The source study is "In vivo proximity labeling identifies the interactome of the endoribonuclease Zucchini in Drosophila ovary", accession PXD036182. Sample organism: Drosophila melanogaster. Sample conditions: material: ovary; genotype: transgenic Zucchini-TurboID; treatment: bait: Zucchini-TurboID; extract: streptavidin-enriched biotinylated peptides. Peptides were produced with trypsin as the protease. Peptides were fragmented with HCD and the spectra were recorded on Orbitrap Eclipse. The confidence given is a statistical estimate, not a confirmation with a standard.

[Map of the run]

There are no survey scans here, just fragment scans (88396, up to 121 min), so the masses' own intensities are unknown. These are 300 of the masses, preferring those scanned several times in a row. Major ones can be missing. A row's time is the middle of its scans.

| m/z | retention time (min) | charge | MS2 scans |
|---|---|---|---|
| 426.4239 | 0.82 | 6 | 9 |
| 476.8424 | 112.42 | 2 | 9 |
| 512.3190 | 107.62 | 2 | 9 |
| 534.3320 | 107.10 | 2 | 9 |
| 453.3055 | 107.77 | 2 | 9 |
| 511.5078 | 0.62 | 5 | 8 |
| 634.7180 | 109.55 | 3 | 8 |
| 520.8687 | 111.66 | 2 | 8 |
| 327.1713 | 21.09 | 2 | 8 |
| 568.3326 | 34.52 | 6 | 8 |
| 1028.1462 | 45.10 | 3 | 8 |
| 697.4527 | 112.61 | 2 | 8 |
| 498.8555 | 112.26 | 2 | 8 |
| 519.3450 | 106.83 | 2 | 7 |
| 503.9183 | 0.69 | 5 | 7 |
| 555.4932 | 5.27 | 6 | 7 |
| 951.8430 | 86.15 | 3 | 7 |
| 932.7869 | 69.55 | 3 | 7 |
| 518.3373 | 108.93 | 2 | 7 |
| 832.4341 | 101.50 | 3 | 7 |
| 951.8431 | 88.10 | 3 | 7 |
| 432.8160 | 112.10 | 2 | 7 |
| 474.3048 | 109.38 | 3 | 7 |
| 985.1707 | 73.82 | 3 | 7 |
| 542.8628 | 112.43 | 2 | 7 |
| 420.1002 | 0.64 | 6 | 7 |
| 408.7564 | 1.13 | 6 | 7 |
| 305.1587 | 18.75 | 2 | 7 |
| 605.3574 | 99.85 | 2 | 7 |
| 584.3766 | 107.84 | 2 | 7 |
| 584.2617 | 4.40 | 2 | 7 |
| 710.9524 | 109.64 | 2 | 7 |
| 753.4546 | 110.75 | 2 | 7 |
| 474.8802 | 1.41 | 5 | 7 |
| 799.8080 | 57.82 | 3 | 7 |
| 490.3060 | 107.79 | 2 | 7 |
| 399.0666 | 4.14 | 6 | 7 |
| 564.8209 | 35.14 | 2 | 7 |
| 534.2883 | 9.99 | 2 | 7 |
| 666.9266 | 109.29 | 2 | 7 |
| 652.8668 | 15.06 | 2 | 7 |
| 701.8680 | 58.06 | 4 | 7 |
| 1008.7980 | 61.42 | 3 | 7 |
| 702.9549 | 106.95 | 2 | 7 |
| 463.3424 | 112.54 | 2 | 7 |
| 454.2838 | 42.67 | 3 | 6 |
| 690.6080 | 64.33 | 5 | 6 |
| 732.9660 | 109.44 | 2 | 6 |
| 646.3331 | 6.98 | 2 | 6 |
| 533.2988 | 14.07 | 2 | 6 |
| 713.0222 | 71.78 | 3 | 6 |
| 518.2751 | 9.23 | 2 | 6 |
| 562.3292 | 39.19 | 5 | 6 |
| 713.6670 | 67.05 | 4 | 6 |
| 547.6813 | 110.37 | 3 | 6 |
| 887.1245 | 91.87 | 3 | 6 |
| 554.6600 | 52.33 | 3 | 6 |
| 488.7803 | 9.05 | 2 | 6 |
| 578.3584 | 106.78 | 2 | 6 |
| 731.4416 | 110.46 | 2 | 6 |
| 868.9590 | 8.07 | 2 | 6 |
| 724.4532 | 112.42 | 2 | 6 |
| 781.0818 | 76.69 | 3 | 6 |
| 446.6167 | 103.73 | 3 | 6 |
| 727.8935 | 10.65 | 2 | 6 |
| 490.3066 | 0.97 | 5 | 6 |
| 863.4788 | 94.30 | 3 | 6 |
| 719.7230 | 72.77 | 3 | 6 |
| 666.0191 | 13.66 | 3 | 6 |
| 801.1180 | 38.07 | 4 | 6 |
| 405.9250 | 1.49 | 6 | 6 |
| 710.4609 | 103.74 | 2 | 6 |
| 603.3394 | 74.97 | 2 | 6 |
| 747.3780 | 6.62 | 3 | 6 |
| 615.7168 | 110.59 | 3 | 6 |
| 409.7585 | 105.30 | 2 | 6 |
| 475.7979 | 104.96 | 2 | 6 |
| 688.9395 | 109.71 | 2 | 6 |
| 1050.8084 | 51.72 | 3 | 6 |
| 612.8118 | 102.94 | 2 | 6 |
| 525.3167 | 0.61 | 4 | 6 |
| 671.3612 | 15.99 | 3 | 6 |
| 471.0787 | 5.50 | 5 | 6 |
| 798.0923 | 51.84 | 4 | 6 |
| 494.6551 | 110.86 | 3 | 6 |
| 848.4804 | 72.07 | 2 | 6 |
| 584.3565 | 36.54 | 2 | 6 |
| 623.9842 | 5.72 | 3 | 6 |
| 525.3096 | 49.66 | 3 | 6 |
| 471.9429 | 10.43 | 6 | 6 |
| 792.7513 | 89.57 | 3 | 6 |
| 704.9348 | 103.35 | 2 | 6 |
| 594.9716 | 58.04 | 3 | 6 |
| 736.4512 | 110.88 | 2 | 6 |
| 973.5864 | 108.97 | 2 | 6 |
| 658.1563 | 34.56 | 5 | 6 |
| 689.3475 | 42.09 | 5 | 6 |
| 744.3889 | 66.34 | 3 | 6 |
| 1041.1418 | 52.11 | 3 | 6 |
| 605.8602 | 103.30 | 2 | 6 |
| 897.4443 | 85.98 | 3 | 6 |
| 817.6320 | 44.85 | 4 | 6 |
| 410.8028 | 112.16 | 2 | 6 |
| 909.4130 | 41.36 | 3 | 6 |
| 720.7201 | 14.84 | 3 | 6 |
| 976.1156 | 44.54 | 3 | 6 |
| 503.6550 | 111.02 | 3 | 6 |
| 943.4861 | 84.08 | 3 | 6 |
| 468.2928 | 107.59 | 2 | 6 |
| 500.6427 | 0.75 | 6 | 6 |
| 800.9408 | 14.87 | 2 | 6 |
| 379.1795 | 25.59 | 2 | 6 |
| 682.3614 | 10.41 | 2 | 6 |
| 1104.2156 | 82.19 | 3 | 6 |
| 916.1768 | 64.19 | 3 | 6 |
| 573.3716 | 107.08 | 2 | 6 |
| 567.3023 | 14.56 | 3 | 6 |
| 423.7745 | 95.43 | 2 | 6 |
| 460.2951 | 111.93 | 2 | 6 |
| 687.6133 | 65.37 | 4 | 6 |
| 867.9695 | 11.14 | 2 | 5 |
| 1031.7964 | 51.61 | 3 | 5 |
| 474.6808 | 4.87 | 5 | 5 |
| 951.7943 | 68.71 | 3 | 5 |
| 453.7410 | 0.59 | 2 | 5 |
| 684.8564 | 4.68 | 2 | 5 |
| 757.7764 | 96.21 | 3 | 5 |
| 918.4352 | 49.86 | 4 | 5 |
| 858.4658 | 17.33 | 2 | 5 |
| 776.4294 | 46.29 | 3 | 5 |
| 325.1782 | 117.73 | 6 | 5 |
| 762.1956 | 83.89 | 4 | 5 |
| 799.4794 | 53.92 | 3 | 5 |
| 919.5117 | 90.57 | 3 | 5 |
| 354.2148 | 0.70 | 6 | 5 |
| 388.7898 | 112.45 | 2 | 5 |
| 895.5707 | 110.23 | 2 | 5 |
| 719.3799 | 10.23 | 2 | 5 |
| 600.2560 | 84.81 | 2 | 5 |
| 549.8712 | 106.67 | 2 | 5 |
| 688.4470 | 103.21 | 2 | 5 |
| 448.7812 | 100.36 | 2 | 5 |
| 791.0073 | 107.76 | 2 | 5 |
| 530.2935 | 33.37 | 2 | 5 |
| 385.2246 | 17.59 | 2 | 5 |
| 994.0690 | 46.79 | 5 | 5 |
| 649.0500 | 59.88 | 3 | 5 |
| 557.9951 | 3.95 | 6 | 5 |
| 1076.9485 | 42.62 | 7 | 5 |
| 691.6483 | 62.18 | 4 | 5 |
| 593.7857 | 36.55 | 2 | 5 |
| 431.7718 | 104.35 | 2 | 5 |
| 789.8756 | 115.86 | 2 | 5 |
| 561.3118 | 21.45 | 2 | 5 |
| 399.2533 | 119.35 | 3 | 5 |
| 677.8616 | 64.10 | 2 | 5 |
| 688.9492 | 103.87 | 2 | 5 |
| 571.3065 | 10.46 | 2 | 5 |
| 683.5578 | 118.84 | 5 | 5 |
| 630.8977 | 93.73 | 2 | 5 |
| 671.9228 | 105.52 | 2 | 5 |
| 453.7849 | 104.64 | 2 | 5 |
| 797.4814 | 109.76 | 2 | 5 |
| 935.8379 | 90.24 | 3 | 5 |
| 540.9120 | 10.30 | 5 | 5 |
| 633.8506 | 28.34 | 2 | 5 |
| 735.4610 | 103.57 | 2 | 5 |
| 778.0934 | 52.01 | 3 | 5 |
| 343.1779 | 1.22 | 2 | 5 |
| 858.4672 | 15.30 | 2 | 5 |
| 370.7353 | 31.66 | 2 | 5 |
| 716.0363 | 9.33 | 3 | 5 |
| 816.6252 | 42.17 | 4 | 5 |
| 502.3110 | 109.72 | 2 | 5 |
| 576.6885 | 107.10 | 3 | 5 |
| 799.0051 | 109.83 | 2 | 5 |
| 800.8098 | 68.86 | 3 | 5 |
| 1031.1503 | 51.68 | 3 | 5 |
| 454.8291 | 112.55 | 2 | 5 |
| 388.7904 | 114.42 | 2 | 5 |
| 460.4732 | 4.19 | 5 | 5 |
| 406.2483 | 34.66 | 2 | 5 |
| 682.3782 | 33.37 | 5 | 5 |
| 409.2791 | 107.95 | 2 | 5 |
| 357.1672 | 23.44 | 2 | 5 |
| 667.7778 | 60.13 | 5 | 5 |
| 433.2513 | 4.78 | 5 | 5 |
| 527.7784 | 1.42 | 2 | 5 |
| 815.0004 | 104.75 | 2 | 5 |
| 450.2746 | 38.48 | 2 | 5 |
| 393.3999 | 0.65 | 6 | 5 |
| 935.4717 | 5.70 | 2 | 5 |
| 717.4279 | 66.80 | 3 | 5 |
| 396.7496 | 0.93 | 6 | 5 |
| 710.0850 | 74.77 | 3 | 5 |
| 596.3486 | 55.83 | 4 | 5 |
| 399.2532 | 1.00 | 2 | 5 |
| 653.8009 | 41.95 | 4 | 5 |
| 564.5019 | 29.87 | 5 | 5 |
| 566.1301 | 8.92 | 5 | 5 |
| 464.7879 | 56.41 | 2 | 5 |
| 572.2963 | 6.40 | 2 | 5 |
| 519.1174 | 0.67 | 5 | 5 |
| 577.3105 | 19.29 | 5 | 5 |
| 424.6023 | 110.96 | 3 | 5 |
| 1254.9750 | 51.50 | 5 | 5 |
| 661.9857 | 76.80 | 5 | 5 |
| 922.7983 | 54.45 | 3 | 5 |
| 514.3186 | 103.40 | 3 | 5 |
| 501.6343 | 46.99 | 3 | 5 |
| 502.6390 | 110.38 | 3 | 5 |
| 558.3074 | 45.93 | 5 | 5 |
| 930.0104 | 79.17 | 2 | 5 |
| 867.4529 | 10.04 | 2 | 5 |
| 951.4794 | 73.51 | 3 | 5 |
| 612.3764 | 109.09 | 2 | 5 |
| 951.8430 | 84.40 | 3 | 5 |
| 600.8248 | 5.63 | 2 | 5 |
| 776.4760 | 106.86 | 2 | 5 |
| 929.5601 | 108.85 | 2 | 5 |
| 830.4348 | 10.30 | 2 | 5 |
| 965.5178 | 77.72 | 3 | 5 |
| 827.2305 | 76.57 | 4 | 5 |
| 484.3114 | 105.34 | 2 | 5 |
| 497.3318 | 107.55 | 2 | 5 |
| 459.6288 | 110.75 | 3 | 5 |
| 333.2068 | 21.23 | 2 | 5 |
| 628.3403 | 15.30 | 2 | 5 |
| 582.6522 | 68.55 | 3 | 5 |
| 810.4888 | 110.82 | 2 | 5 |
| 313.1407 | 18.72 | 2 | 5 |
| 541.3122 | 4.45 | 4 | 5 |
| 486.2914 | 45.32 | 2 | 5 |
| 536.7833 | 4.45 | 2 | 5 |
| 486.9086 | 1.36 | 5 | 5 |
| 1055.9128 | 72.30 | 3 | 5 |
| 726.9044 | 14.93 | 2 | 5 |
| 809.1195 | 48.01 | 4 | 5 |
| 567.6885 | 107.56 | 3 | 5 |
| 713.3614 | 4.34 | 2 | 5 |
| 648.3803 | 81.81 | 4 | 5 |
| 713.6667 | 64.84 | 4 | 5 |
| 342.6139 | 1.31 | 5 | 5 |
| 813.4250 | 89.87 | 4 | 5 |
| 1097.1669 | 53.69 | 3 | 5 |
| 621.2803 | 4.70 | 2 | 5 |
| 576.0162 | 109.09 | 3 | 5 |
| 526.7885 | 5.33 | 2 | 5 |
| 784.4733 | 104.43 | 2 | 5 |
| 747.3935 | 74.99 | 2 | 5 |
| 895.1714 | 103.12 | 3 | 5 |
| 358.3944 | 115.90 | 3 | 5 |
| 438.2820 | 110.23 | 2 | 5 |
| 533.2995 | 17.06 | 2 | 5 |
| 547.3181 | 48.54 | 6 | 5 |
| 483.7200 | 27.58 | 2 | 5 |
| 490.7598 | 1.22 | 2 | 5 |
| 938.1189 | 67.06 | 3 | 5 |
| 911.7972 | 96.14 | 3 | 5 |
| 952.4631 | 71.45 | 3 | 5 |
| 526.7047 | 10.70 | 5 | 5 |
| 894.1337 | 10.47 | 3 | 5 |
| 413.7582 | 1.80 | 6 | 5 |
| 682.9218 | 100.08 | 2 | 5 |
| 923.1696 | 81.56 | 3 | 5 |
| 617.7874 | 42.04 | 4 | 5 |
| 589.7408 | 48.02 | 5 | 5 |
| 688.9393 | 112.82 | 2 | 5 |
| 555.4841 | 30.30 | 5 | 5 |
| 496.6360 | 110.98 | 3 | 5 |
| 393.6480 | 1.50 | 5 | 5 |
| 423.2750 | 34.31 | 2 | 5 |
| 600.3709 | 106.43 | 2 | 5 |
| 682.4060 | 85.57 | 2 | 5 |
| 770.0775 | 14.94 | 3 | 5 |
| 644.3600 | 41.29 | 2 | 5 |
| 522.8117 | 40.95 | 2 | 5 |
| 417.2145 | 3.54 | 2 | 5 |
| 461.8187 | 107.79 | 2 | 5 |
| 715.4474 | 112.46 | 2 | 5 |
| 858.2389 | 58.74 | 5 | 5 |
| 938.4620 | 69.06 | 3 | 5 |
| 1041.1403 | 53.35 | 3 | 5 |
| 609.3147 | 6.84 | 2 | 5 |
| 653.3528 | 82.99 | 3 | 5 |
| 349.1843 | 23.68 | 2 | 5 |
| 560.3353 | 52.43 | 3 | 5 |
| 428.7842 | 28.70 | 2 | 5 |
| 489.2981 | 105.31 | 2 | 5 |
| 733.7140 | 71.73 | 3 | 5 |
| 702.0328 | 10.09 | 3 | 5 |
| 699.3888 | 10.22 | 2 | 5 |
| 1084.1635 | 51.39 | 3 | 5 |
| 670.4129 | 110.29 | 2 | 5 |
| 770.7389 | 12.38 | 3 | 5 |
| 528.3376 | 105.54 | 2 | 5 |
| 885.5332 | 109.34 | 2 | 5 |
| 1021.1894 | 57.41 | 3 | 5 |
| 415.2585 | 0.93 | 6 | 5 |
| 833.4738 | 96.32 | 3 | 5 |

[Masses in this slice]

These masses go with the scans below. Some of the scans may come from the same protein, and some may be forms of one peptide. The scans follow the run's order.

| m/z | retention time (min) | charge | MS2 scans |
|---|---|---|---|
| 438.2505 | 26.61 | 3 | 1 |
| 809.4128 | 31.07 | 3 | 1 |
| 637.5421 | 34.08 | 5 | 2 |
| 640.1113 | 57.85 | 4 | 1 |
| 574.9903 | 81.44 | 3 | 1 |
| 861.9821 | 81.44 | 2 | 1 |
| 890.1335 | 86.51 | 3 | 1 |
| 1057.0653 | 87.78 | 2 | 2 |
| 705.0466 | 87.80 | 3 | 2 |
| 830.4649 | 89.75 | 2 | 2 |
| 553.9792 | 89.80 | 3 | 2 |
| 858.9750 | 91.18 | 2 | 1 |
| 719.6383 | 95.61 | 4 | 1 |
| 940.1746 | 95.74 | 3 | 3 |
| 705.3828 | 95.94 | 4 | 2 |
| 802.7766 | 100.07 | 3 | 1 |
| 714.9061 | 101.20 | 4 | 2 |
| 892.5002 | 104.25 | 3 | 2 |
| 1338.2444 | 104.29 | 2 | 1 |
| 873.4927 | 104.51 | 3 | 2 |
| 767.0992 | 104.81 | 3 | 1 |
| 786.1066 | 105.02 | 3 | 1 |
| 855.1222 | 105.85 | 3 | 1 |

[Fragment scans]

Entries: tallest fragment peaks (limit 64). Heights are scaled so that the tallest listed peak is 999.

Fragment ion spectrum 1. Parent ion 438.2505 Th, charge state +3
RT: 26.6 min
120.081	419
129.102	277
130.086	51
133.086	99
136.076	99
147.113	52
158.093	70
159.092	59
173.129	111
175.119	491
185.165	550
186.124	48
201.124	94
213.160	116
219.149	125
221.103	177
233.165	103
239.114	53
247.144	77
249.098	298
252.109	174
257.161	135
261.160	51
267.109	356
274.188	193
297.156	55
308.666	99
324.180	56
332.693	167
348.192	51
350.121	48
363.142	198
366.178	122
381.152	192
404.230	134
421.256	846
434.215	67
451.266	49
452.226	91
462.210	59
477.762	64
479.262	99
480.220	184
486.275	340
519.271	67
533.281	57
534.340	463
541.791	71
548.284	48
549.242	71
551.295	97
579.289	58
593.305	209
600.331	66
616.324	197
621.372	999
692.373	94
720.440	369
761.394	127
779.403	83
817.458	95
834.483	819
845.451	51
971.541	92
Fragment ions:
621.372: y5
421.256: y3
834.483: y7
185.165: a2
175.119: y1
534.340: y4
120.081: imm F
720.440: y6
267.109: EH internal
486.275: y8 2+
249.098: EH-H2O internal
593.305: b5
363.142: EHN-H2O internal
274.188: y2
381.152: EHN internal
480.220: VEHN internal
252.109: HN internal
257.161: y2-NH3
404.230: y3-NH3
761.394: b7-H2O
219.149: FV-CO internal
366.178: VEH internal
213.160: b2
173.129: SI-CO internal
233.165: IF-CO internal
479.262: b4
817.458: y7-NH3
201.124: SI internal
692.373: b6
971.541: y8
779.403: b7
247.144: FV internal
541.791: y9-H2O 2+
158.093: y1-NH3
600.331: y10 2+
477.762: y8-NH3 2+
297.156: b5 2+
239.114: EH-CO internal
261.160: IF internal
348.192: SIF internal
451.266: a4
Rank 1: LVEHNVSIFVR
How sure: 99%
Source protein: ATP-citrate synthase (Q6AWP8)

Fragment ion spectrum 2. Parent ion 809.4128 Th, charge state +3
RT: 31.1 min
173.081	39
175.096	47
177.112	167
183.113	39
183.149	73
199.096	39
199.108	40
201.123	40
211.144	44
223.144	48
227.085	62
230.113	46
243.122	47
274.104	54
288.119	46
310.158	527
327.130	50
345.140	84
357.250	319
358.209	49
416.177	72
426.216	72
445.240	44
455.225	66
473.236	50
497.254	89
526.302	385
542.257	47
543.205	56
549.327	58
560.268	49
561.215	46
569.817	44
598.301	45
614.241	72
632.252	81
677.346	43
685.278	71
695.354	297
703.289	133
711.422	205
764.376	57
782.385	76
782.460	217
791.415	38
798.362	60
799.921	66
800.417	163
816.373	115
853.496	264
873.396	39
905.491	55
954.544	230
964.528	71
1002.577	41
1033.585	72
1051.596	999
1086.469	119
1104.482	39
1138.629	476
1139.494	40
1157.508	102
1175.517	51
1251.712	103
Fragment ions:
1051.596: y8
1138.629: y9
526.302: y8 2+
357.250: y3
695.354: PTAAK(bio) internal
853.496: y6
954.544: y7
782.460: y5
711.422: y4
703.289: b8
1086.469: b13-H2O
816.373: b9
1251.712: y10
1157.508: b14-H2O
497.254: AAK(bio) internal
345.140: b4
632.252: b7
183.149: PI-CO internal
1033.585: y8-H2O
416.177: b5
614.241: b7-H2O
426.216: AK(bio) internal
685.278: b8-H2O
798.362: b9-H2O
274.104: ASD internal
1175.517: b14
327.130: b4-H2O
230.113: b3
288.119: ASE internal
598.301: TAAK(bio) internal
569.817: y9 2+
211.144: PI internal
201.123: LS internal
199.108: PT internal
183.113: LS-H2O internal
1104.482: b13
873.396: b10
Rank 1: AASDASEALGSGSALSPTAAK(bio)PIK
How sure: 90%
Source protein: ATP-citrate synthase (Q6AWP8)

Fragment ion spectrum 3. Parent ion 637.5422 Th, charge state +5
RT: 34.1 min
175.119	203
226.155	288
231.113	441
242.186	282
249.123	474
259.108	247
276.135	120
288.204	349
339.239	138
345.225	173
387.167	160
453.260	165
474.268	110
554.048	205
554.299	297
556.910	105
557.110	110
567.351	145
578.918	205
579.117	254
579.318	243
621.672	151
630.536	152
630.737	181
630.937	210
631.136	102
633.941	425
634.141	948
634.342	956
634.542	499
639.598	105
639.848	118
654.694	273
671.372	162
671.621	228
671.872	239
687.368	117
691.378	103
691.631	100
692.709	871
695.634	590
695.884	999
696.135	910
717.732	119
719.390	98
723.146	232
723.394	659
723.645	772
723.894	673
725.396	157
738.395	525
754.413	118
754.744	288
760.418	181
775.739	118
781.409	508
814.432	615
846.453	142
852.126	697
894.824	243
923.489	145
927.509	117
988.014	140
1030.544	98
Fragment ions:
634.342: parent-NH3 5+ 13C
634.141: parent-NH3 5+
692.709: y18 3+
852.126: y22 3+
814.432: y21 3+
738.395: y19 3+
781.409: y20 3+
634.542: parent-NH3 5+ 13C2
249.123: a2
633.941: parent-H2O 5+
288.204: y2
654.694: y17 3+
259.108: b2-H2O
894.824: y23 3+
175.119: y1
345.225: y3
387.167: b3-H2O
725.396: b6-H2O
621.672: y16 3+
567.351: PKLVE internal
923.489: y16-NH3 2+
339.239: PKL internal
717.732: b18 3+
474.268: y4
Rank 1: EFQPKLVEHNVSIFVRRAGPNYQEGLR
How sure: 99%
Source protein: ATP-citrate synthase (Q6AWP8)

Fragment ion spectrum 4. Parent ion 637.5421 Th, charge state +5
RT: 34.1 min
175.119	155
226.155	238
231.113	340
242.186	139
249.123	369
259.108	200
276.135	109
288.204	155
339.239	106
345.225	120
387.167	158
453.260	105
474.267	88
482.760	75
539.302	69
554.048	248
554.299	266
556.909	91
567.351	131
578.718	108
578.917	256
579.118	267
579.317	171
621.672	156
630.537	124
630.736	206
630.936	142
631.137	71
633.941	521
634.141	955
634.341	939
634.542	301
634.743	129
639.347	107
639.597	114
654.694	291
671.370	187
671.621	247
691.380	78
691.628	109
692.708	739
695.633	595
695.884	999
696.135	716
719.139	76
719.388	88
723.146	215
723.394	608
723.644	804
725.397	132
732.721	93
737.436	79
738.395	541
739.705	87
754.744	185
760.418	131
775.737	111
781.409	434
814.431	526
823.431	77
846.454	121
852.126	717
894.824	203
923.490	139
Same precursor as scan 3 and at about the same time. The peaks in common include scan 3's y16 3+, y17 3+, y18 3+, y19 3+, y20 3+, y21 3+, y22 3+ and y23 3+.
Fragment ions:
634.141: parent-NH3 5+
634.341: parent-NH3 5+ 13C
692.708: y18 3+
852.126: y22 3+
738.395: y19 3+
814.431: y21 3+
633.941: parent-H2O 5+
781.409: y20 3+
249.123: a2
634.542: parent-NH3 5+ 13C2
654.694: y17 3+
894.824: y23 3+
259.108: b2-H2O
387.167: b3-H2O
621.672: y16 3+
288.204: y2
175.119: y1
923.490: y16-NH3 2+
725.397: b6-H2O
567.351: PKLVE internal
634.743: parent-NH3 5+ 13C3
345.225: y3
339.239: PKL internal
474.267: y4
823.431: y14-NH3 2+
Rank 1: EFQPKLVEHNVSIFVRRAGPNYQEGLR
How sure: 90%
Source protein: ATP-citrate synthase (Q6AWP8)

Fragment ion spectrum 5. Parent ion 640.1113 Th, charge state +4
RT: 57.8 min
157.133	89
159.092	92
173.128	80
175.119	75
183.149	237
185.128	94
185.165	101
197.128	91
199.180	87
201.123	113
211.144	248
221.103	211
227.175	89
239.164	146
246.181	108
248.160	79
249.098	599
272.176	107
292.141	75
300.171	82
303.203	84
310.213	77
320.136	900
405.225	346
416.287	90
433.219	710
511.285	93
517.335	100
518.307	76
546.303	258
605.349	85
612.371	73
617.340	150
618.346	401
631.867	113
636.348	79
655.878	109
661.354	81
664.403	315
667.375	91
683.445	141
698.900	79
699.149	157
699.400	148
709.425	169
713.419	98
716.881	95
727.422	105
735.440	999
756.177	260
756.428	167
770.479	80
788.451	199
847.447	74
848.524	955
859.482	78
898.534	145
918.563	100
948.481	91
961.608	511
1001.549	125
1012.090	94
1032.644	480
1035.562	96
Fragment ions:
1001.549: y8
655.878: y11 2+
713.419: y6
185.128: b2
159.092: imm W
157.133: a2
300.171: y5-NH3 2+
Rank 1: LAVDHPWLLTTPLVC(cam)KPDQLIK
How sure: 60%
Source protein: ATP-citrate synthase (Q6AWP8), if the peptide is right

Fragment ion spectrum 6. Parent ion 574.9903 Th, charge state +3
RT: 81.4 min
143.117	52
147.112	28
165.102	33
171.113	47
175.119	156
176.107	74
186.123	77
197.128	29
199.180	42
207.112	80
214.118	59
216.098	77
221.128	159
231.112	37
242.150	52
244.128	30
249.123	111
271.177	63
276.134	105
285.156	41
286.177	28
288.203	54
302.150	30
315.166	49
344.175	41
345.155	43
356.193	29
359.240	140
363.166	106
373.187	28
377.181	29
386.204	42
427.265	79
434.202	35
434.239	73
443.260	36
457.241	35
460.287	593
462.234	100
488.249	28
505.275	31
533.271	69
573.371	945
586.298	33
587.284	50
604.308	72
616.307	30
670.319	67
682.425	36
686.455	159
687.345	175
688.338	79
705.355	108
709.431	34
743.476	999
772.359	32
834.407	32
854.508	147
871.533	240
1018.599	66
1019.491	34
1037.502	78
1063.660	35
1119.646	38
Fragment ions:
743.476: y7
573.371: y5
460.287: y4
871.533: y8
687.345: b7-H2O
221.128: a2
686.455: y6
175.119: y1
854.508: y8-NH3
359.240: y3
249.123: b2
705.355: b7
363.166: b3
276.134: FQ internal
462.234: b4
427.265: y8-H2O 2+
1037.502: b10
186.123: NV-CO internal
216.098: TN internal
434.239: a4
604.308: b6
533.271: b5
1018.599: y9
271.177: y2-NH3
214.118: NV internal
288.203: y2
242.150: VAA internal
143.117: VA-CO internal
587.284: b6-NH3
315.166: TNV internal
171.113: VA internal
345.155: b3-H2O
386.204: TNVA internal
285.156: NVA internal
1119.646: y10
231.112: b2-H2O
443.260: y4-NH3
434.202: TFQG internal
1019.491: b10-H2O
586.298: b6-H2O
834.407: b8-H2O
505.275: a5
244.128: AAT internal
377.181: TFQ internal
356.193: NVAA internal
286.177: ITA internal
Rank 1: FTNVAATFQGIITALR
How sure: 99%
Source protein: ATP-citrate synthase (Q6AWP8)

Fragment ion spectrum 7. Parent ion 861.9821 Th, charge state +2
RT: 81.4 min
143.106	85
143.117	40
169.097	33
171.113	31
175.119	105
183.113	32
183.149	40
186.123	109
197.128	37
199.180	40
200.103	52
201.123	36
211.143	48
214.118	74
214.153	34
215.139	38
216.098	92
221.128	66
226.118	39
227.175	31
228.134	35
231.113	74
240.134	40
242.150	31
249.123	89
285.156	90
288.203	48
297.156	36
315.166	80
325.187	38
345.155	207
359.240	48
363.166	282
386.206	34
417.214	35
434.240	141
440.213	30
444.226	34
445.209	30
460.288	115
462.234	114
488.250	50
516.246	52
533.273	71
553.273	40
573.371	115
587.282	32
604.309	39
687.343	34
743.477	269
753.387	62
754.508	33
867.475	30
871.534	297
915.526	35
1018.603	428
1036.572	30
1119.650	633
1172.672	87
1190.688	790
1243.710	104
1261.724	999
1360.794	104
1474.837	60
Same neutral mass as scan 6, at another charge and at about the same time. The peaks in common include scan 6's y2, y3, y4, y5, y7, y8, y9 and y10.
Fragment ions:
1261.724: y12
1190.688: y11
1119.650: y10
1018.603: y9
871.534: y8
363.166: b3
743.477: y7
345.155: b3-H2O
434.240: a4
573.371: y5
460.288: y4
462.234: b4
186.123: NV-CO internal
175.119: y1
1243.710: y12-H2O
1360.794: y13
216.098: TN internal
285.156: NVA internal
249.123: b2
1172.672: y11-H2O
315.166: TNV internal
231.113: b2-H2O
214.118: NV internal
533.273: b5
221.128: a2
1474.837: y14
516.246: b5-NH3
359.240: y3
288.203: y2
143.117: VA-CO internal
199.180: II-CO internal
604.309: b6
215.139: IT internal
197.128: IT-H2O internal
297.156: TNV-H2O internal
687.343: b7-H2O
444.226: b4-H2O
386.206: TNVA internal
587.282: b6-NH3
171.113: VA internal
227.175: II internal
242.150: VAA internal
445.209: b4-NH3
Rank 1: FTNVAATFQGIITALR
How sure: 99%
Source protein: ATP-citrate synthase (Q6AWP8)

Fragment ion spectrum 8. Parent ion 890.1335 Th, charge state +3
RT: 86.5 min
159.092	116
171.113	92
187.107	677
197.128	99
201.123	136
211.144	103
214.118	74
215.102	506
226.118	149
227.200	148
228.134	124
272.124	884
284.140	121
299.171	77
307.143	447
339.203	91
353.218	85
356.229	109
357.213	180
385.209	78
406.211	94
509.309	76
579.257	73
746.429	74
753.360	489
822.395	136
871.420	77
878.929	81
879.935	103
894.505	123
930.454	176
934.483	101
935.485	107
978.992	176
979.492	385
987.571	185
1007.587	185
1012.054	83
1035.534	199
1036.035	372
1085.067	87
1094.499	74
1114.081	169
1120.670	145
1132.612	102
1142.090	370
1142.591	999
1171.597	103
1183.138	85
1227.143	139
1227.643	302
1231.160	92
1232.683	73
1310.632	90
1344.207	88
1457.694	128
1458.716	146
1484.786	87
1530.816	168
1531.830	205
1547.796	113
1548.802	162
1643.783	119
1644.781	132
Fragment ions:
1142.591: y19 2+ 13C
272.124: b3
187.107: a2
215.102: b2
753.360: y6
307.143: y2
979.492: y15 2+ 13C
1036.035: y16 2+ 13C
1142.090: y19 2+
1227.643: y21 2+ 13C
1035.534: y16 2+
357.213: a4
978.992: y15 2+
1227.143: y21 2+
201.123: IS internal
822.395: y12 2+
1644.781: y12 13C
1457.694: y11
228.134: GIG internal
1643.783: y12
159.092: imm W
935.485: y14 2+
211.144: LP internal
406.211: y3
171.113: GI internal
1310.632: y10
1085.067: y17 2+
878.929: y13 2+
385.209: b4
214.118: GGV internal
Rank 1: DVGIGGVISLLWFQRC(cam)LPSYVC(cam)K isolated at M+1
How sure: 99%
Source protein: ATP-citrate synthase (Q6AWP8)

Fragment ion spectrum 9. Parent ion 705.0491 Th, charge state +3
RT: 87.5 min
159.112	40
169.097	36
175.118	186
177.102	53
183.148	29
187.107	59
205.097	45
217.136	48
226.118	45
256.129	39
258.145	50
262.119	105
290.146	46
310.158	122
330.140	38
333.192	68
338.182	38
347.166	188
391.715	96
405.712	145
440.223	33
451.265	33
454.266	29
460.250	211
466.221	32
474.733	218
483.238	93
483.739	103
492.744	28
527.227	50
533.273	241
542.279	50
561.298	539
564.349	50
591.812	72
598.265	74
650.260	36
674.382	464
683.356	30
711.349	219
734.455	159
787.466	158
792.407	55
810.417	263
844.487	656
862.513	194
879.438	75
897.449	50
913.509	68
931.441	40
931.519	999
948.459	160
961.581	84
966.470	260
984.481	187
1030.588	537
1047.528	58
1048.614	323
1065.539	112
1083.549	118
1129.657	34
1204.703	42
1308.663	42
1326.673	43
Fragment ions:
931.519: y9
844.487: y8
561.298: y5
1030.588: y10
674.382: y6
810.417: b6
966.470: b8-H2O
533.273: b9-H2O 2+
711.349: b5
460.250: y4
347.166: y3
984.481: b8
175.118: y1
787.466: y7
405.712: b6 2+
1083.549: b9
1065.539: b9-H2O
483.739: b8-H2O 2+
483.238: b3
879.438: b7-H2O
598.265: b4
591.812: b10 2+
913.509: y9-H2O
187.107: VS internal
792.407: b6-H2O
258.145: SGL internal
542.279: b9 2+
897.449: b7
527.227: GK(bio)D internal
290.146: y2
1326.673: b12
1308.663: b12-H2O
159.112: VS-CO internal
330.140: y3-NH3
169.097: VS-H2O internal
1129.657: y11
440.223: b7-H2O 2+
683.356: a5
492.744: b8 2+
Rank 1: AGK(bio)DLVSSVVSGLLTIGDR
How sure: 55%
Source protein: ATP-citrate synthase (Q6AWP8), if the peptide is right

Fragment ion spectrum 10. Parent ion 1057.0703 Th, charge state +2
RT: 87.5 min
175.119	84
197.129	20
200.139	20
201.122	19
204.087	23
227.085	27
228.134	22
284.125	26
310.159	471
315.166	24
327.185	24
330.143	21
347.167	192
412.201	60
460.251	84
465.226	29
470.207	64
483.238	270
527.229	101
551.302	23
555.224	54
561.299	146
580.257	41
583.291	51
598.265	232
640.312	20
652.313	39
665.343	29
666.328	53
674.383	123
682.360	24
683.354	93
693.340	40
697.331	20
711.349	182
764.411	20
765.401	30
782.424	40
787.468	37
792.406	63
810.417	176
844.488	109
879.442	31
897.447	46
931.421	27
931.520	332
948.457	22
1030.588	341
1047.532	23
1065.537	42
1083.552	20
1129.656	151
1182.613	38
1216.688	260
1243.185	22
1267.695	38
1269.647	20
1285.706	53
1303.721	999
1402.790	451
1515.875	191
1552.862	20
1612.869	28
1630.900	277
Fragment ions:
1303.721: y13
1402.790: y14
1030.588: y10
931.520: y9
1630.900: y16
483.238: b3
1216.688: y12
598.265: b4
347.167: y3
1515.875: y15
711.349: b5
810.417: b6
1129.656: y11
561.299: y5
674.383: y6
844.488: y8
527.229: GK(bio)D internal
683.354: a5
175.119: y1
460.251: y4
470.207: K(bio)D internal
792.406: b6-H2O
412.201: GK(bio) internal
1285.706: y13-H2O
583.291: K(bio)DL internal
897.447: b7
1065.537: b9-H2O
580.257: b4-H2O
782.424: a6
693.340: b5-H2O
1182.613: b10
787.468: y7
879.442: b7-H2O
465.226: b3-H2O
682.360: K(bio)DLV internal
330.143: y3-NH3
1083.552: b9
1269.647: b11
640.312: GK(bio)DL internal
Rank 1: AGK(bio)DLVSSVVSGLLTIGDR
How sure: 90%
Source protein: ATP-citrate synthase (Q6AWP8)

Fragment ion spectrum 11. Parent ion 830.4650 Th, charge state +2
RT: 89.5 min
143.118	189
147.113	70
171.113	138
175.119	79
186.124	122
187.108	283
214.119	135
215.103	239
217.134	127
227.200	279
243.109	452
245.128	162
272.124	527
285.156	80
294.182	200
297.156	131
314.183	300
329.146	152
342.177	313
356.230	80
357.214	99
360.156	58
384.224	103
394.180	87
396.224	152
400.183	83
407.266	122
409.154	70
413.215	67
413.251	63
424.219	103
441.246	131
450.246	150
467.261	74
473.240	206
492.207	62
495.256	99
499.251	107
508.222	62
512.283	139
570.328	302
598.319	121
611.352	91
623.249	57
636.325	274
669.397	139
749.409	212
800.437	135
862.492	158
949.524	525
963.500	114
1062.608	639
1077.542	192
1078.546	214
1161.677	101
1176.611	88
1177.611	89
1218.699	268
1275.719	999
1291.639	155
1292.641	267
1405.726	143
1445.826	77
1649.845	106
Fragment ions:
1275.719: y11
1062.608: y8
272.124: b3
949.524: y7
187.108: a2
636.325: y4
1218.699: y10
215.103: b2
749.409: y5
143.118: GI-CO internal
862.492: y6
450.246: y3
171.113: GI internal
214.119: GGV internal
598.319: b7
499.251: b6
424.219: b5-H2O
1161.677: y9
357.214: GVIS internal
285.156: GIGG internal
175.119: y1
1445.826: y13
413.251: LLW internal
Rank 1: DVGIGGVISLLWFQR
How sure: 99%
Source protein: ATP-citrate synthase (Q6AWP8)
Likely interfering peptide: GANVVAVNDPFIDVNYMVYLFK (3+), giving y1 147.113, b3 243.109, y2 294.182, b4 342.177, y3 407.266, b5 441.246, b6 512.283, y4 570.328, b7 611.352, y5 669.397, y6 800.437, y7 963.500, y8 1077.542, y9 1176.611, y10 1291.639

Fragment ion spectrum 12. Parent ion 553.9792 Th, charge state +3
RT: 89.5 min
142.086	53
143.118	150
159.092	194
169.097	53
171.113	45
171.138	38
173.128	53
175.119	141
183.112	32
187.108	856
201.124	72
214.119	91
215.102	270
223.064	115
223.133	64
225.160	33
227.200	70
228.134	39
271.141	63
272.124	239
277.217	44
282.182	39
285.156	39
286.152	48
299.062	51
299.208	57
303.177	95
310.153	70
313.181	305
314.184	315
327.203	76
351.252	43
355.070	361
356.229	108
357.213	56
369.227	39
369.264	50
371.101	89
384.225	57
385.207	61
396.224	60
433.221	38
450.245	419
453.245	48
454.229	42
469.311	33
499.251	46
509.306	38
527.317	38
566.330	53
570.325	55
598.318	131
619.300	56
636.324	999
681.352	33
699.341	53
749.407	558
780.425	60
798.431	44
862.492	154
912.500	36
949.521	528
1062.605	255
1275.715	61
Same neutral mass as scan 11, at another charge and at about the same time. The peaks in common include that scan's y1, y3, y4, y5, y6, y7, y8 and y11.
Fragment ions:
636.324: y4
187.108: a2
749.407: y5
949.521: y7
450.245: y3
215.102: b2
1062.605: y8
272.124: b3
159.092: imm W
862.492: y6
143.118: GI-CO internal
175.119: y1
598.318: b7
303.177: y2
214.119: GGV internal
327.203: VGIG internal
201.124: IS internal
310.153: y4-NH3 2+
1275.715: y11
385.207: b4
780.425: b9-H2O
357.213: a4
619.300: y4-NH3
570.325: a7
173.128: IS-CO internal
286.152: y2-NH3
499.251: b6
171.113: GI internal
798.431: b9
285.156: GIGG internal
228.134: GIG internal
433.221: y3-NH3
183.112: IS-H2O internal
Rank 1: DVGIGGVISLLWFQR
How sure: 99%
Source protein: ATP-citrate synthase (Q6AWP8)

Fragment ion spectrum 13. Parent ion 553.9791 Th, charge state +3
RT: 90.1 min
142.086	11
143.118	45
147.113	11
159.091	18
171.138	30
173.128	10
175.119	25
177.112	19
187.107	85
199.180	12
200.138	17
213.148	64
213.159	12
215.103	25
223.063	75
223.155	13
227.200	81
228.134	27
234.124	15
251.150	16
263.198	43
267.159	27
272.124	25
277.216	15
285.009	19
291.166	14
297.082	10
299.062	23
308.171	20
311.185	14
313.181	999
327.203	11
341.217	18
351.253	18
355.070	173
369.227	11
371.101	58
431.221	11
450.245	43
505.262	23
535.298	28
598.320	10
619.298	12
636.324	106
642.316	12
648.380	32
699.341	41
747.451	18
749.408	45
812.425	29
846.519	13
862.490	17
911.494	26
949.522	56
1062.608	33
Same neutral mass as scan 11, in a different charge state. The peaks in common include scan 11's b7, y1, y3, y4, y5, y6, y7 and y8.
Fragment ions:
636.324: y4
187.107: a2
949.522: y7
749.408: y5
450.245: y3
1062.608: y8
272.124: b3
175.119: y1
215.103: b2
159.091: imm W
862.490: y6
619.298: y4-NH3
598.320: b7
Rank 1: DVGIGGVISLLWFQR
How sure: 99%
Source protein: ATP-citrate synthase (Q6AWP8)

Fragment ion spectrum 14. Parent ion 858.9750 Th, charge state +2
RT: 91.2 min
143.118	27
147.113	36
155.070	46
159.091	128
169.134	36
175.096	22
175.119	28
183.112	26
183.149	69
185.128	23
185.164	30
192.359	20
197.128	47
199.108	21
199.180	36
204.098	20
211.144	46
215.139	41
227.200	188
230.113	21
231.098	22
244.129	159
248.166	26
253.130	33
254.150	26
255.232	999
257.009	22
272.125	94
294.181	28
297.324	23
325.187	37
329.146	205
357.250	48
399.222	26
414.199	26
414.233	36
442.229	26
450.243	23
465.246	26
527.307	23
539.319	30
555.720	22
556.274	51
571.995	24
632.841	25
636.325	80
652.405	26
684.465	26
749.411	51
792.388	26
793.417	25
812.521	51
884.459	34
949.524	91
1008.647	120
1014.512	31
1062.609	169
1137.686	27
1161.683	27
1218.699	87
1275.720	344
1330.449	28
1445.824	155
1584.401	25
Against scan 12, the neutral mass is about 57.02 Da heavier. The peaks in common include that scan's y1, y3, y4, y5, y7, y8 and y11. Shifted by that mass: scan 12's b2 to 272.125, b3 to 329.146, b4 to 442.229, b6 to 556.274.
Fragment ions:
1275.720: y11
329.146: b3
1062.609: y8
244.129: a2
1445.824: y13
159.091: imm W
272.125: b2
949.524: y7
1218.699: y10
636.325: y4
556.274: b6
749.411: y5
414.233: a4
175.119: y1
1161.683: y9
442.229: b4
450.243: y3
Rank 1: (cam)-DVGIGGVISLLWFQR
How sure: 70%
Source protein: ATP-citrate synthase (Q6AWP8), if the peptide is right

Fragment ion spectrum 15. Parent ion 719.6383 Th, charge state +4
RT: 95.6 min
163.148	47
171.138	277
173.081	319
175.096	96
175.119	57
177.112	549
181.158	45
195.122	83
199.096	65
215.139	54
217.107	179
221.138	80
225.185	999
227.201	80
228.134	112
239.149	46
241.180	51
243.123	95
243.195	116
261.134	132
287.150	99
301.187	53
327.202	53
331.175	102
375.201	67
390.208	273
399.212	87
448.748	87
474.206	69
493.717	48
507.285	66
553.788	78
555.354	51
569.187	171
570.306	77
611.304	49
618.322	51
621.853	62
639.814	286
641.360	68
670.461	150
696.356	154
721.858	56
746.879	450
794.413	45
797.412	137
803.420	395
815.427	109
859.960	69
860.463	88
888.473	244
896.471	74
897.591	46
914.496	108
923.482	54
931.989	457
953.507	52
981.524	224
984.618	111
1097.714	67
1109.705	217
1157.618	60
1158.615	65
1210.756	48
Fragment ions:
931.989: y19 2+
746.879: y15 2+
803.420: y16 2+
639.814: y13 2+
390.208: y4
888.473: y18 2+
981.524: y20 2+
696.356: y14 2+
797.412: b8-H2O
815.427: b8
914.496: b9
860.463: y17 2+ 13C
399.212: b8-H2O 2+
448.748: b9-H2O 2+
553.788: y11 2+
570.306: b12-H2O 2+
859.960: y17 2+
641.360: b6
507.285: b10 2+
1158.615: y24-H2O 2+
1157.618: b12
175.119: y1
923.482: y19-NH3 2+
215.139: LT internal
618.322: y6
611.304: y12 2+
794.413: y16-H2O 2+
Rank 1: AGK(cam)DLVSSVVSGLLTIGDRFGGALDGSAR
How sure: 30%
Next best: (cam)-AGKDLVSSVVSGLLTIGDRFGGALDGSAR (confidence 20%); AGKD(cam)LVSSVVSGLLTIGDRFGGALDGSAR (confidence 5%)
The fragments leave the site open.
Source protein: ATP-citrate synthase (Q6AWP8), if the peptide is right

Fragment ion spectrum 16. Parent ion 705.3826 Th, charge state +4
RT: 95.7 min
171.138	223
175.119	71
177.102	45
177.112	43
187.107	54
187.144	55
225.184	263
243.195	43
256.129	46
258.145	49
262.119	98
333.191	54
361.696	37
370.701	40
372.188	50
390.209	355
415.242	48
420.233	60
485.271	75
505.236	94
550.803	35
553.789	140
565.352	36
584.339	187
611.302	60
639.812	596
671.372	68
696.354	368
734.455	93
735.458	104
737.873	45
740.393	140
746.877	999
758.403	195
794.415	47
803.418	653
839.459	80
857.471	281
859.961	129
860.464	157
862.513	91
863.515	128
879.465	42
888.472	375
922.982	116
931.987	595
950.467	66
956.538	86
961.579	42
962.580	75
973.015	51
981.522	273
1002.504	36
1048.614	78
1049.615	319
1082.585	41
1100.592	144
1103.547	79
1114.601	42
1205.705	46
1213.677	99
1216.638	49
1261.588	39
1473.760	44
Fragment ions:
746.877: y15 2+
803.418: y16 2+
639.812: y13 2+
931.987: y19 2+
888.472: y18 2+
696.354: y14 2+
390.209: y4
857.471: b9
981.522: y20 2+
758.403: b8
584.339: b6
860.464: y17 2+ 13C
1100.592: b12
740.393: b8-H2O
553.789: y11 2+
859.961: y17 2+
922.982: y19-H2O 2+
1213.677: b13
505.236: y5
956.538: b10
839.459: b9-H2O
485.271: b5
175.119: y1
671.372: b7
950.467: y10
611.302: y12 2+
420.233: b9-H2O 2+
333.191: y3
187.107: VS internal
973.015: y20-NH3 2+
372.188: b4
258.145: SGL internal
794.415: y16-H2O 2+
737.873: y15-H2O 2+
879.465: y18-H2O 2+
1082.585: b12-H2O
370.701: b8-H2O 2+
1261.588: y13-NH3
550.803: b12 2+
Rank 1: AGKDLVSSVVSGLLTIGDRFGGALDGSAR
How sure: 99%
Source protein: ATP-citrate synthase (Q6AWP8)
Likely interfering peptide: GFGVSVQGIIIYR (2+), giving b3 262.119, y6 734.455, y7 862.513, y8 961.579, y9 1048.614

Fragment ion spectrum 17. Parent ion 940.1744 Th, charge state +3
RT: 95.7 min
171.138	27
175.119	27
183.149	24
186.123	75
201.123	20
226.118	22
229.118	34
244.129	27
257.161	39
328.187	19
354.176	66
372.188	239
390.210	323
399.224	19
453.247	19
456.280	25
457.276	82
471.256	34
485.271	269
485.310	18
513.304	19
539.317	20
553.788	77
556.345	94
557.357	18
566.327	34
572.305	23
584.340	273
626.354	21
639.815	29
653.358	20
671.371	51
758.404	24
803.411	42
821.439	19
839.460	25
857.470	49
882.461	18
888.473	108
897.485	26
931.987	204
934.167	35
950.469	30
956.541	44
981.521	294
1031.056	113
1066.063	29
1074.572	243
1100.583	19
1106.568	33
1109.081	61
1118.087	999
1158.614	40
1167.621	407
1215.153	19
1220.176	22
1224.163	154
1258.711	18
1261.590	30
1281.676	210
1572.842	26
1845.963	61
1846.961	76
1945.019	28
Same neutral mass as scan 16, at another charge and at about the same time. Recurring here: scan 16's y1, y4, y10, y11 2+, y13 2+, y18 2+, y19 2+ and y20 2+.
Fragment ions:
1118.087: y23 2+
1167.621: y24 2+
390.210: y4
981.521: y20 2+
584.340: b6
485.271: b5
1074.572: y22 2+
372.188: b4
1281.676: y26 2+
931.987: y19 2+
1224.163: y25 2+
1031.056: y21 2+
888.473: y18 2+
556.345: a6
457.276: a5
553.788: y11 2+
186.123: GK internal
354.176: b4-H2O
1109.081: y23-H2O 2+
671.371: b7
857.470: b9
956.541: b10
1158.614: y24-H2O 2+
257.161: b3
934.167: parent-H2O 3+
566.327: b6-H2O
229.118: DL internal
1106.568: y11
950.469: y10
1261.590: y13-NH3
639.815: y13 2+
1066.063: y22-NH3 2+
1945.019: y20-NH3
244.129: KD internal
175.119: y1
897.485: y27 3+
839.460: b9-H2O
456.280: KDLV internal
758.404: b8
201.123: DL-CO internal
653.358: b7-H2O
328.187: DLV internal
1100.583: b12
1215.153: b25 2+
Rank 1: AGKDLVSSVVSGLLTIGDRFGGALDGSAR
How sure: 99%
Source protein: ATP-citrate synthase (Q6AWP8)

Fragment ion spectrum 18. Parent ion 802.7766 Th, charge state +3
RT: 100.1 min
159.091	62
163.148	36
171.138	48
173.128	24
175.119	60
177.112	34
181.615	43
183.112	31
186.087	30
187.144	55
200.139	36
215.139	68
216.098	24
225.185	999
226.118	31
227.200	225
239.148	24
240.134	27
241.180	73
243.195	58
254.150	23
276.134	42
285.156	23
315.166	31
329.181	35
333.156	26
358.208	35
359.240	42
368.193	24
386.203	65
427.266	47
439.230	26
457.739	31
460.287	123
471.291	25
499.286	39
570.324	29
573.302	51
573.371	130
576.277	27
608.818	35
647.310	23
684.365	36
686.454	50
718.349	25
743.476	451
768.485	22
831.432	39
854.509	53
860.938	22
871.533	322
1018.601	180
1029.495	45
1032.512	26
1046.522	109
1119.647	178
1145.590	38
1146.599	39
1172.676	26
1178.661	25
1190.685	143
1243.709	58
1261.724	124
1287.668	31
Against scan 7, this peptide measures about 683.36 Da heavier. Recurring here: that scan's y4, y5, y7, y8, y9, y10, y11 and y12. Moved by the same mass: that scan's b3 to 1046.522 (b11 here), b4 to 1145.590 (b12 here), b6 to 1287.668 (b14 here).
Fragment ions:
743.476: y7
871.533: y8
1018.601: y9
1119.647: y10
1190.685: y11
573.371: y5
1261.724: y12
460.287: y4
1046.522: b11
215.139: b2
386.203: b5
175.119: y1
1243.709: y12-H2O
187.144: a2
854.509: y8-NH3
686.454: y6
427.266: y8-H2O 2+
1029.495: b11-NH3
276.134: FQ internal
359.240: y3
831.432: b9
499.286: b6
1146.599: b12 13C
1145.590: b12
684.365: b8
358.208: a5
329.181: b4
315.166: TNV internal
1287.668: b14
186.087: AN internal
570.324: b7
333.156: ANF internal
1172.676: y11-H2O
471.291: a6
368.193: b5-H2O
216.098: TN internal
254.150: b3-H2O
285.156: NVA internal
Rank 1: ITGGGIANFTNVAATFQGIITALR
How sure: 99%
Source protein: ATP-citrate synthase (Q6AWP8)

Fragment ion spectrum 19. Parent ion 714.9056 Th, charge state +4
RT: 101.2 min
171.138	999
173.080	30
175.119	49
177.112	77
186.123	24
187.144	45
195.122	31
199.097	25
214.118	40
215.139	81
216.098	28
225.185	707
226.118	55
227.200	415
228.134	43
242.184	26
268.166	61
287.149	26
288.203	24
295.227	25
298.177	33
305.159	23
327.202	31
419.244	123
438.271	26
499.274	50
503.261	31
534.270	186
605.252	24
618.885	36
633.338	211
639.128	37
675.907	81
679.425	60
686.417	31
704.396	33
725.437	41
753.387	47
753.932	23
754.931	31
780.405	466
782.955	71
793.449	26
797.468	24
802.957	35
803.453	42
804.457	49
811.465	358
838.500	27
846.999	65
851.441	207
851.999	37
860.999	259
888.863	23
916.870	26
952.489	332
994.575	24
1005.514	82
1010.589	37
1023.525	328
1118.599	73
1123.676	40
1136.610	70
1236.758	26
Fragment ions:
780.405: y6
811.465: b15 2+
952.489: y8
1023.525: y9
860.999: b16 2+
633.338: y5
851.441: y7
534.270: y4
419.244: y3
1005.514: y9-H2O
675.907: b12 2+
215.139: b2
1118.599: y10-H2O
782.955: b14 2+
1136.610: y10
175.119: y1
187.144: a2
228.134: NL internal
803.453: b15-NH3 2+ 13C
725.437: b13 2+
214.118: NV internal
1123.676: b10
851.999: b16-H2O 2+
1010.589: b9
618.885: b11 2+
802.957: b15-NH3 2+
298.177: b3-H2O
686.417: b6
503.261: y9-H2O 2+
327.202: LNV internal
216.098: TN internal
1236.758: b11
438.271: PNLI internal
186.123: NV-CO internal
288.203: y2
994.575: b19-H2O 2+
Rank 1: ITTNKKPNLILNVDGVIATAFVDMLR
How sure: 99%
Source protein: ATP-citrate synthase (Q6AWP8)

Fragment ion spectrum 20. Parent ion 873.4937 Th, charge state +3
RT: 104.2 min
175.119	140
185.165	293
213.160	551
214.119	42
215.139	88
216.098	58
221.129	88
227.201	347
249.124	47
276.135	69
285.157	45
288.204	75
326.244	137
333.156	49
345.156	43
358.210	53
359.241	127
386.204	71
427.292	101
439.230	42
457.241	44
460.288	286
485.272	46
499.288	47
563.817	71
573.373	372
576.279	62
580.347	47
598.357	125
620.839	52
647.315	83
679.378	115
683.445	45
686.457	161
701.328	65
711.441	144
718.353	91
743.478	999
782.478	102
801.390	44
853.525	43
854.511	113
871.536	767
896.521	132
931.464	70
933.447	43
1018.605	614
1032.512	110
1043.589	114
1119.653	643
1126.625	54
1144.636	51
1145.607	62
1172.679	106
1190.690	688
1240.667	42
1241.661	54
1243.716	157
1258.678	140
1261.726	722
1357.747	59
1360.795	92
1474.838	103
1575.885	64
Against scan 18, the neutral mass is about 212.15 Da heavier. Recurring here: scan 18's y5, y6, y7, y8, y9, y10, y11 and y12. Shifted by that mass: scan 18's b2 to 427.292 (b4 here), b5 to 598.357 (b7 here), b6 to 711.441 (b8 here), b7 to 782.478 (b9 here), b8 to 896.521 (b10 here).
Fragment ions:
743.478: y7
871.536: y8
1261.726: y12
1190.690: y11
1119.653: y10
1018.605: y9
213.160: b2
573.373: y5
185.165: a2
460.288: y4
686.457: y6
1243.716: y12-H2O
711.441: b8
175.119: y1
1258.678: b13
326.244: b3
896.521: b10
359.241: y3
598.357: b7
1043.589: b11
854.511: y8-NH3
1172.679: y11-H2O
1474.838: y14
782.478: b9
427.292: b4
1360.795: y13
215.139: IT internal
221.129: FT-CO internal
288.204: y2
386.204: TNVA internal
276.135: FQ internal
1575.885: y15
1357.747: b14
216.098: TN internal
1126.625: b12-H2O
1241.661: b13-NH3
1144.636: b12
333.156: ANF internal
249.124: FT internal
580.347: b7-H2O
683.445: a8
285.157: NVA internal
853.525: y8-H2O
1240.667: b13-H2O
214.119: NV internal
Rank 1: VLITGGGIANFTNVAATFQGIITALR
How sure: 99%
Source protein: ATP-citrate synthase (Q6AWP8)

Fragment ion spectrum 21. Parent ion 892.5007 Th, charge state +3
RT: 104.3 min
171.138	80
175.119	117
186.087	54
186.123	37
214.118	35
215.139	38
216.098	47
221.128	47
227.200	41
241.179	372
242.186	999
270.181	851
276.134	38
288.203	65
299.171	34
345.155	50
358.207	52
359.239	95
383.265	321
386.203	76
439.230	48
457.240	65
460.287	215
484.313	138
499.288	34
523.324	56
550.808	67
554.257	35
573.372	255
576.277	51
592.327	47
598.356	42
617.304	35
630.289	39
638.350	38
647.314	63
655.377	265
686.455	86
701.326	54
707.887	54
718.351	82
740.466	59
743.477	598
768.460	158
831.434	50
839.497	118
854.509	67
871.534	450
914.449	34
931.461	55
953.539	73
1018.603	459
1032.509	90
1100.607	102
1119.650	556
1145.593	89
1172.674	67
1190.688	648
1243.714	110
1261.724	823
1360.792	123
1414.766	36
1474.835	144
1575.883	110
Against scan 20, this peptide measures about 57.02 Da heavier. The peaks in common include scan 20's y8, y9, y10, y11, y12, y13, y14 and y15. Shifted by that mass: scan 20's b2 to 270.181, b3 to 383.265, b4 to 484.313, b7 to 655.377, b8 to 768.460.
Fragment ions:
242.186: a2
270.181: b2
1261.724: y12
1190.688: y11
743.477: y7
1119.650: y10
1018.603: y9
871.534: y8
383.265: b3
655.377: b7
573.372: y5
460.287: y4
768.460: b8
1474.835: y14
484.313: b4
1360.792: y13
839.497: b9
175.119: y1
1243.714: y12-H2O
1575.883: y15
1100.607: b11
359.239: y3
686.455: y6
386.203: TNVA internal
953.539: b10
1172.674: y11-H2O
854.509: y8-NH3
288.203: y2
740.466: a8
523.324: b5-H2O
186.087: AN internal
216.098: TN internal
598.356: b6
215.139: IT internal
276.134: FQ internal
186.123: NV-CO internal
1414.766: b14
214.118: NV internal
299.171: IAN internal
Rank 1: (cam)-VLITGGGIANFTNVAATFQGIITALR
How sure: 70%
Source protein: ATP-citrate synthase (Q6AWP8), if the peptide is right

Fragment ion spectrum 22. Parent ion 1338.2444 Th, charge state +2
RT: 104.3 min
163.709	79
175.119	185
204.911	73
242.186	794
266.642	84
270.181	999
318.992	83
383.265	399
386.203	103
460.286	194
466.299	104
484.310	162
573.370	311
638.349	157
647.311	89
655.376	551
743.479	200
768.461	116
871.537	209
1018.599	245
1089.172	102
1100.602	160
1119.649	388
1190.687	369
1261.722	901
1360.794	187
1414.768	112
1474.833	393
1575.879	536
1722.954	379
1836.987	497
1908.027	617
Relative to scan 20, the neutral mass is about 57.01 Da heavier. The peaks in common include that scan's y8, y9, y10, y11, y12, y13, y14 and y15. Shifted by that mass: that scan's b2 to 270.181, b3 to 383.265, b4 to 484.310, b7 to 655.376, b8 to 768.461.
Fragment ions:
270.181: b2
1261.722: y12
242.186: a2
1908.027: y18
655.376: b7
1575.879: y15
1836.987: y17
383.265: b3
1474.833: y14
1119.649: y10
1722.954: y16
1190.687: y11
573.370: y5
1018.599: y9
871.537: y8
743.479: y7
460.286: y4
1360.794: y13
175.119: y1
484.310: b4
1100.602: b11
768.461: b8
1414.768: b14
466.299: b4-H2O
386.203: TNVA internal
Rank 1: (cam)-VLITGGGIANFTNVAATFQGIITALR
How sure: 70%
Source protein: ATP-citrate synthase (Q6AWP8), if the peptide is right

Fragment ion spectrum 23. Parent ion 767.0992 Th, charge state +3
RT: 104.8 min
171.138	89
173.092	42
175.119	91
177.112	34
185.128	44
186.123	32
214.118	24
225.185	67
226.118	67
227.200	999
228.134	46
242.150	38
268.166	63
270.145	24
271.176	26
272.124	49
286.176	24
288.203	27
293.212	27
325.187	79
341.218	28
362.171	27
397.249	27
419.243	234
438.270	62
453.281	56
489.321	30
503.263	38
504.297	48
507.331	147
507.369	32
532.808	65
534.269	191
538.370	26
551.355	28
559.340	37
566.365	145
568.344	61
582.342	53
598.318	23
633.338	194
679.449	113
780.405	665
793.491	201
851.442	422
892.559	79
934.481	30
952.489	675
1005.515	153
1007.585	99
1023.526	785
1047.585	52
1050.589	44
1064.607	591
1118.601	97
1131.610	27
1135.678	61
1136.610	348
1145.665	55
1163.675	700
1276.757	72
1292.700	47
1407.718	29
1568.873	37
Relative to scan 19, the neutral mass is about 557.32 Da lighter. The peaks in common include that scan's y3, y4, y5, y6, y7, y8, y9 and y10. Shifted by that mass, divided by the ion's charge: scan 19's b9 to 453.281 (b4 here), b10 to 566.365 (b5 here), b11 to 679.449 (b6 here), b12 2+ to 397.249 (b7 2+ here), b14 2+ to 504.297 (b9 2+ here).
Fragment ions:
1023.526: y9
1163.675: b11
952.489: y8
780.405: y6
1064.607: b10
851.442: y7
1136.610: y10
419.243: y3
793.491: b7
633.338: y5
534.269: y4
1005.515: y9-H2O
566.365: b5
679.449: b6
1007.585: b9
1118.601: y10-H2O
175.119: y1
325.187: PNL internal
892.559: b8
1276.757: b12
532.808: b10 2+
268.166: IAT-H2O internal
438.270: b8-NH3 2+
1135.678: a11
453.281: b4
1145.665: b11-H2O
582.342: b11 2+
1047.585: b10-NH3
272.124: VDG internal
504.297: b9 2+
1292.700: y12
228.134: NL internal
185.128: IA internal
173.092: AT internal
503.263: y9-H2O 2+
186.123: NV-CO internal
934.481: y8-H2O
1407.718: y13
551.355: PNLIL internal
341.218: NLI internal
397.249: b7 2+
288.203: y2
362.171: FVD internal
538.370: a5
271.176: y2-NH3
214.118: NV internal
286.176: IAT internal
Rank 1: KPNLILNVDGVIATAFVDMLR
How sure: 99%
Source protein: ATP-citrate synthase (Q6AWP8)

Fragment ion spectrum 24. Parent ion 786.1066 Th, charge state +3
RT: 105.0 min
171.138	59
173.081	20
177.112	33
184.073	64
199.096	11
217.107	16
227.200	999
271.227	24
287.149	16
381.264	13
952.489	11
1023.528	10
Fragment ions:
952.489: y8
1023.528: y9
Rank 1: (cam)-KPNLILNVDGVIATAFVDMLR
How sure: 20%
Next best: K(cam)PNLILNVDGVIATAFVDMLR (confidence 5%)
The fragments leave the site open.
Source protein: ATP-citrate synthase (Q6AWP8), if the peptide is right

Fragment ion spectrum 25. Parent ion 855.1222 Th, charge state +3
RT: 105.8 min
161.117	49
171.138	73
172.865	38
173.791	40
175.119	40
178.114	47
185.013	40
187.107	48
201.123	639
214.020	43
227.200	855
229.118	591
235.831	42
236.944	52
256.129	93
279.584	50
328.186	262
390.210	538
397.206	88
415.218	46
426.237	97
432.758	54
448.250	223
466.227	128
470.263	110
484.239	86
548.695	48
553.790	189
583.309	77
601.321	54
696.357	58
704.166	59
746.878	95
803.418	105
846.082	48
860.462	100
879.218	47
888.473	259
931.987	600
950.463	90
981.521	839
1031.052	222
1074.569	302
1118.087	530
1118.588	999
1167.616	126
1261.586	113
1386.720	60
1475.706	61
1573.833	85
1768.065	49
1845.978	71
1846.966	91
Fragment ions:
1118.588: y23 2+ 13C
981.521: y20 2+
201.123: a2
931.987: y19 2+
229.118: b2
390.210: y4
1118.087: y23 2+
1074.569: y22 2+
328.186: b3
888.473: y18 2+
1031.052: y21 2+
553.790: y11 2+
1167.616: y24 2+
1261.586: y13-NH3
803.418: y16 2+
746.878: y15 2+
950.463: y10
397.206: b4-H2O
484.239: b5-H2O
583.309: b6-H2O
1475.706: y15-NH3
696.357: y14 2+
601.321: b6
187.107: VS internal
415.218: b4
175.119: y1
Rank 1: DLVSSVVSGLLTIGDRFGGALDGSAR isolated at M+1
How sure: 99%
Source protein: ATP-citrate synthase (Q6AWP8)

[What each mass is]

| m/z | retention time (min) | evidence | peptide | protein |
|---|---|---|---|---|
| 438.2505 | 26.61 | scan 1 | LVEHNVSIFVR | ATP-citrate synthase (Q6AWP8) |
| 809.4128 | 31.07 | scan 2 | AASDASEALGSGSALSPTAAK(bio)PIK | ATP-citrate synthase (Q6AWP8) |
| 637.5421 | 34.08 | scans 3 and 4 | EFQPKLVEHNVSIFVRRAGPNYQEGLR | ATP-citrate synthase (Q6AWP8) |
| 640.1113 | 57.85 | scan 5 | LAVDHPWLLTTPLVC(cam)KPDQLIK (uncertain) | ATP-citrate synthase (Q6AWP8), if the peptide is right |
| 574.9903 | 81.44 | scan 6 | FTNVAATFQGIITALR | ATP-citrate synthase (Q6AWP8) |
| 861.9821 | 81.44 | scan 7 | FTNVAATFQGIITALR | ATP-citrate synthase (Q6AWP8) |
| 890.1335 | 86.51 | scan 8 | DVGIGGVISLLWFQRC(cam)LPSYVC(cam)K isolated at M+1 | ATP-citrate synthase (Q6AWP8) |
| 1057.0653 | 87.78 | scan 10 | AGK(bio)DLVSSVVSGLLTIGDR | ATP-citrate synthase (Q6AWP8) |
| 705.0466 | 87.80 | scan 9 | AGK(bio)DLVSSVVSGLLTIGDR (uncertain) | ATP-citrate synthase (Q6AWP8), if the peptide is right |
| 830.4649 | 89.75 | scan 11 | DVGIGGVISLLWFQR | ATP-citrate synthase (Q6AWP8) |
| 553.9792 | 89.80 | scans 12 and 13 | DVGIGGVISLLWFQR | ATP-citrate synthase (Q6AWP8) |
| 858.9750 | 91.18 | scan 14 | (cam)-DVGIGGVISLLWFQR (uncertain) | ATP-citrate synthase (Q6AWP8), if the peptide is right |
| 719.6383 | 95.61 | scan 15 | AGK(cam)DLVSSVVSGLLTIGDRFGGALDGSAR (only a guess) | ATP-citrate synthase (Q6AWP8), if the peptide is right |
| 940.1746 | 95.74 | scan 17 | AGKDLVSSVVSGLLTIGDRFGGALDGSAR | ATP-citrate synthase (Q6AWP8) |
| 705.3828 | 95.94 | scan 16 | AGKDLVSSVVSGLLTIGDRFGGALDGSAR | ATP-citrate synthase (Q6AWP8) |
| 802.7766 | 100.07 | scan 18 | ITGGGIANFTNVAATFQGIITALR | ATP-citrate synthase (Q6AWP8) |
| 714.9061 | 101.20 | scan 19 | ITTNKKPNLILNVDGVIATAFVDMLR | ATP-citrate synthase (Q6AWP8) |
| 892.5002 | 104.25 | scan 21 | (cam)-VLITGGGIANFTNVAATFQGIITALR (uncertain) | ATP-citrate synthase (Q6AWP8), if the peptide is right |
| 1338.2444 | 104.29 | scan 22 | (cam)-VLITGGGIANFTNVAATFQGIITALR (uncertain) | ATP-citrate synthase (Q6AWP8), if the peptide is right |
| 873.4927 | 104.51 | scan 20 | VLITGGGIANFTNVAATFQGIITALR | ATP-citrate synthase (Q6AWP8) |
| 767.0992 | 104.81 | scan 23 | KPNLILNVDGVIATAFVDMLR | ATP-citrate synthase (Q6AWP8) |
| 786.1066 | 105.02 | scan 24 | (cam)-KPNLILNVDGVIATAFVDMLR (only a guess) | ATP-citrate synthase (Q6AWP8), if the peptide is right |
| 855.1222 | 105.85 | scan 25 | DLVSSVVSGLLTIGDRFGGALDGSAR isolated at M+1 | ATP-citrate synthase (Q6AWP8) |

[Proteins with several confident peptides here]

- Scans 1, 2, 3, 4, 6, 7, 8, 10, 11, 12, 13, 16, 17, 18, 19, 20, 23 and 25: 13 peptides of ATP-citrate synthase (Q6AWP8). These scans cover residues 339-391, 453-476, 878-900, 928-956 and 1025-1050 of its 1112 residues. Scans 5, 9, 14, 15, 21, 22 and 24 may belong here too.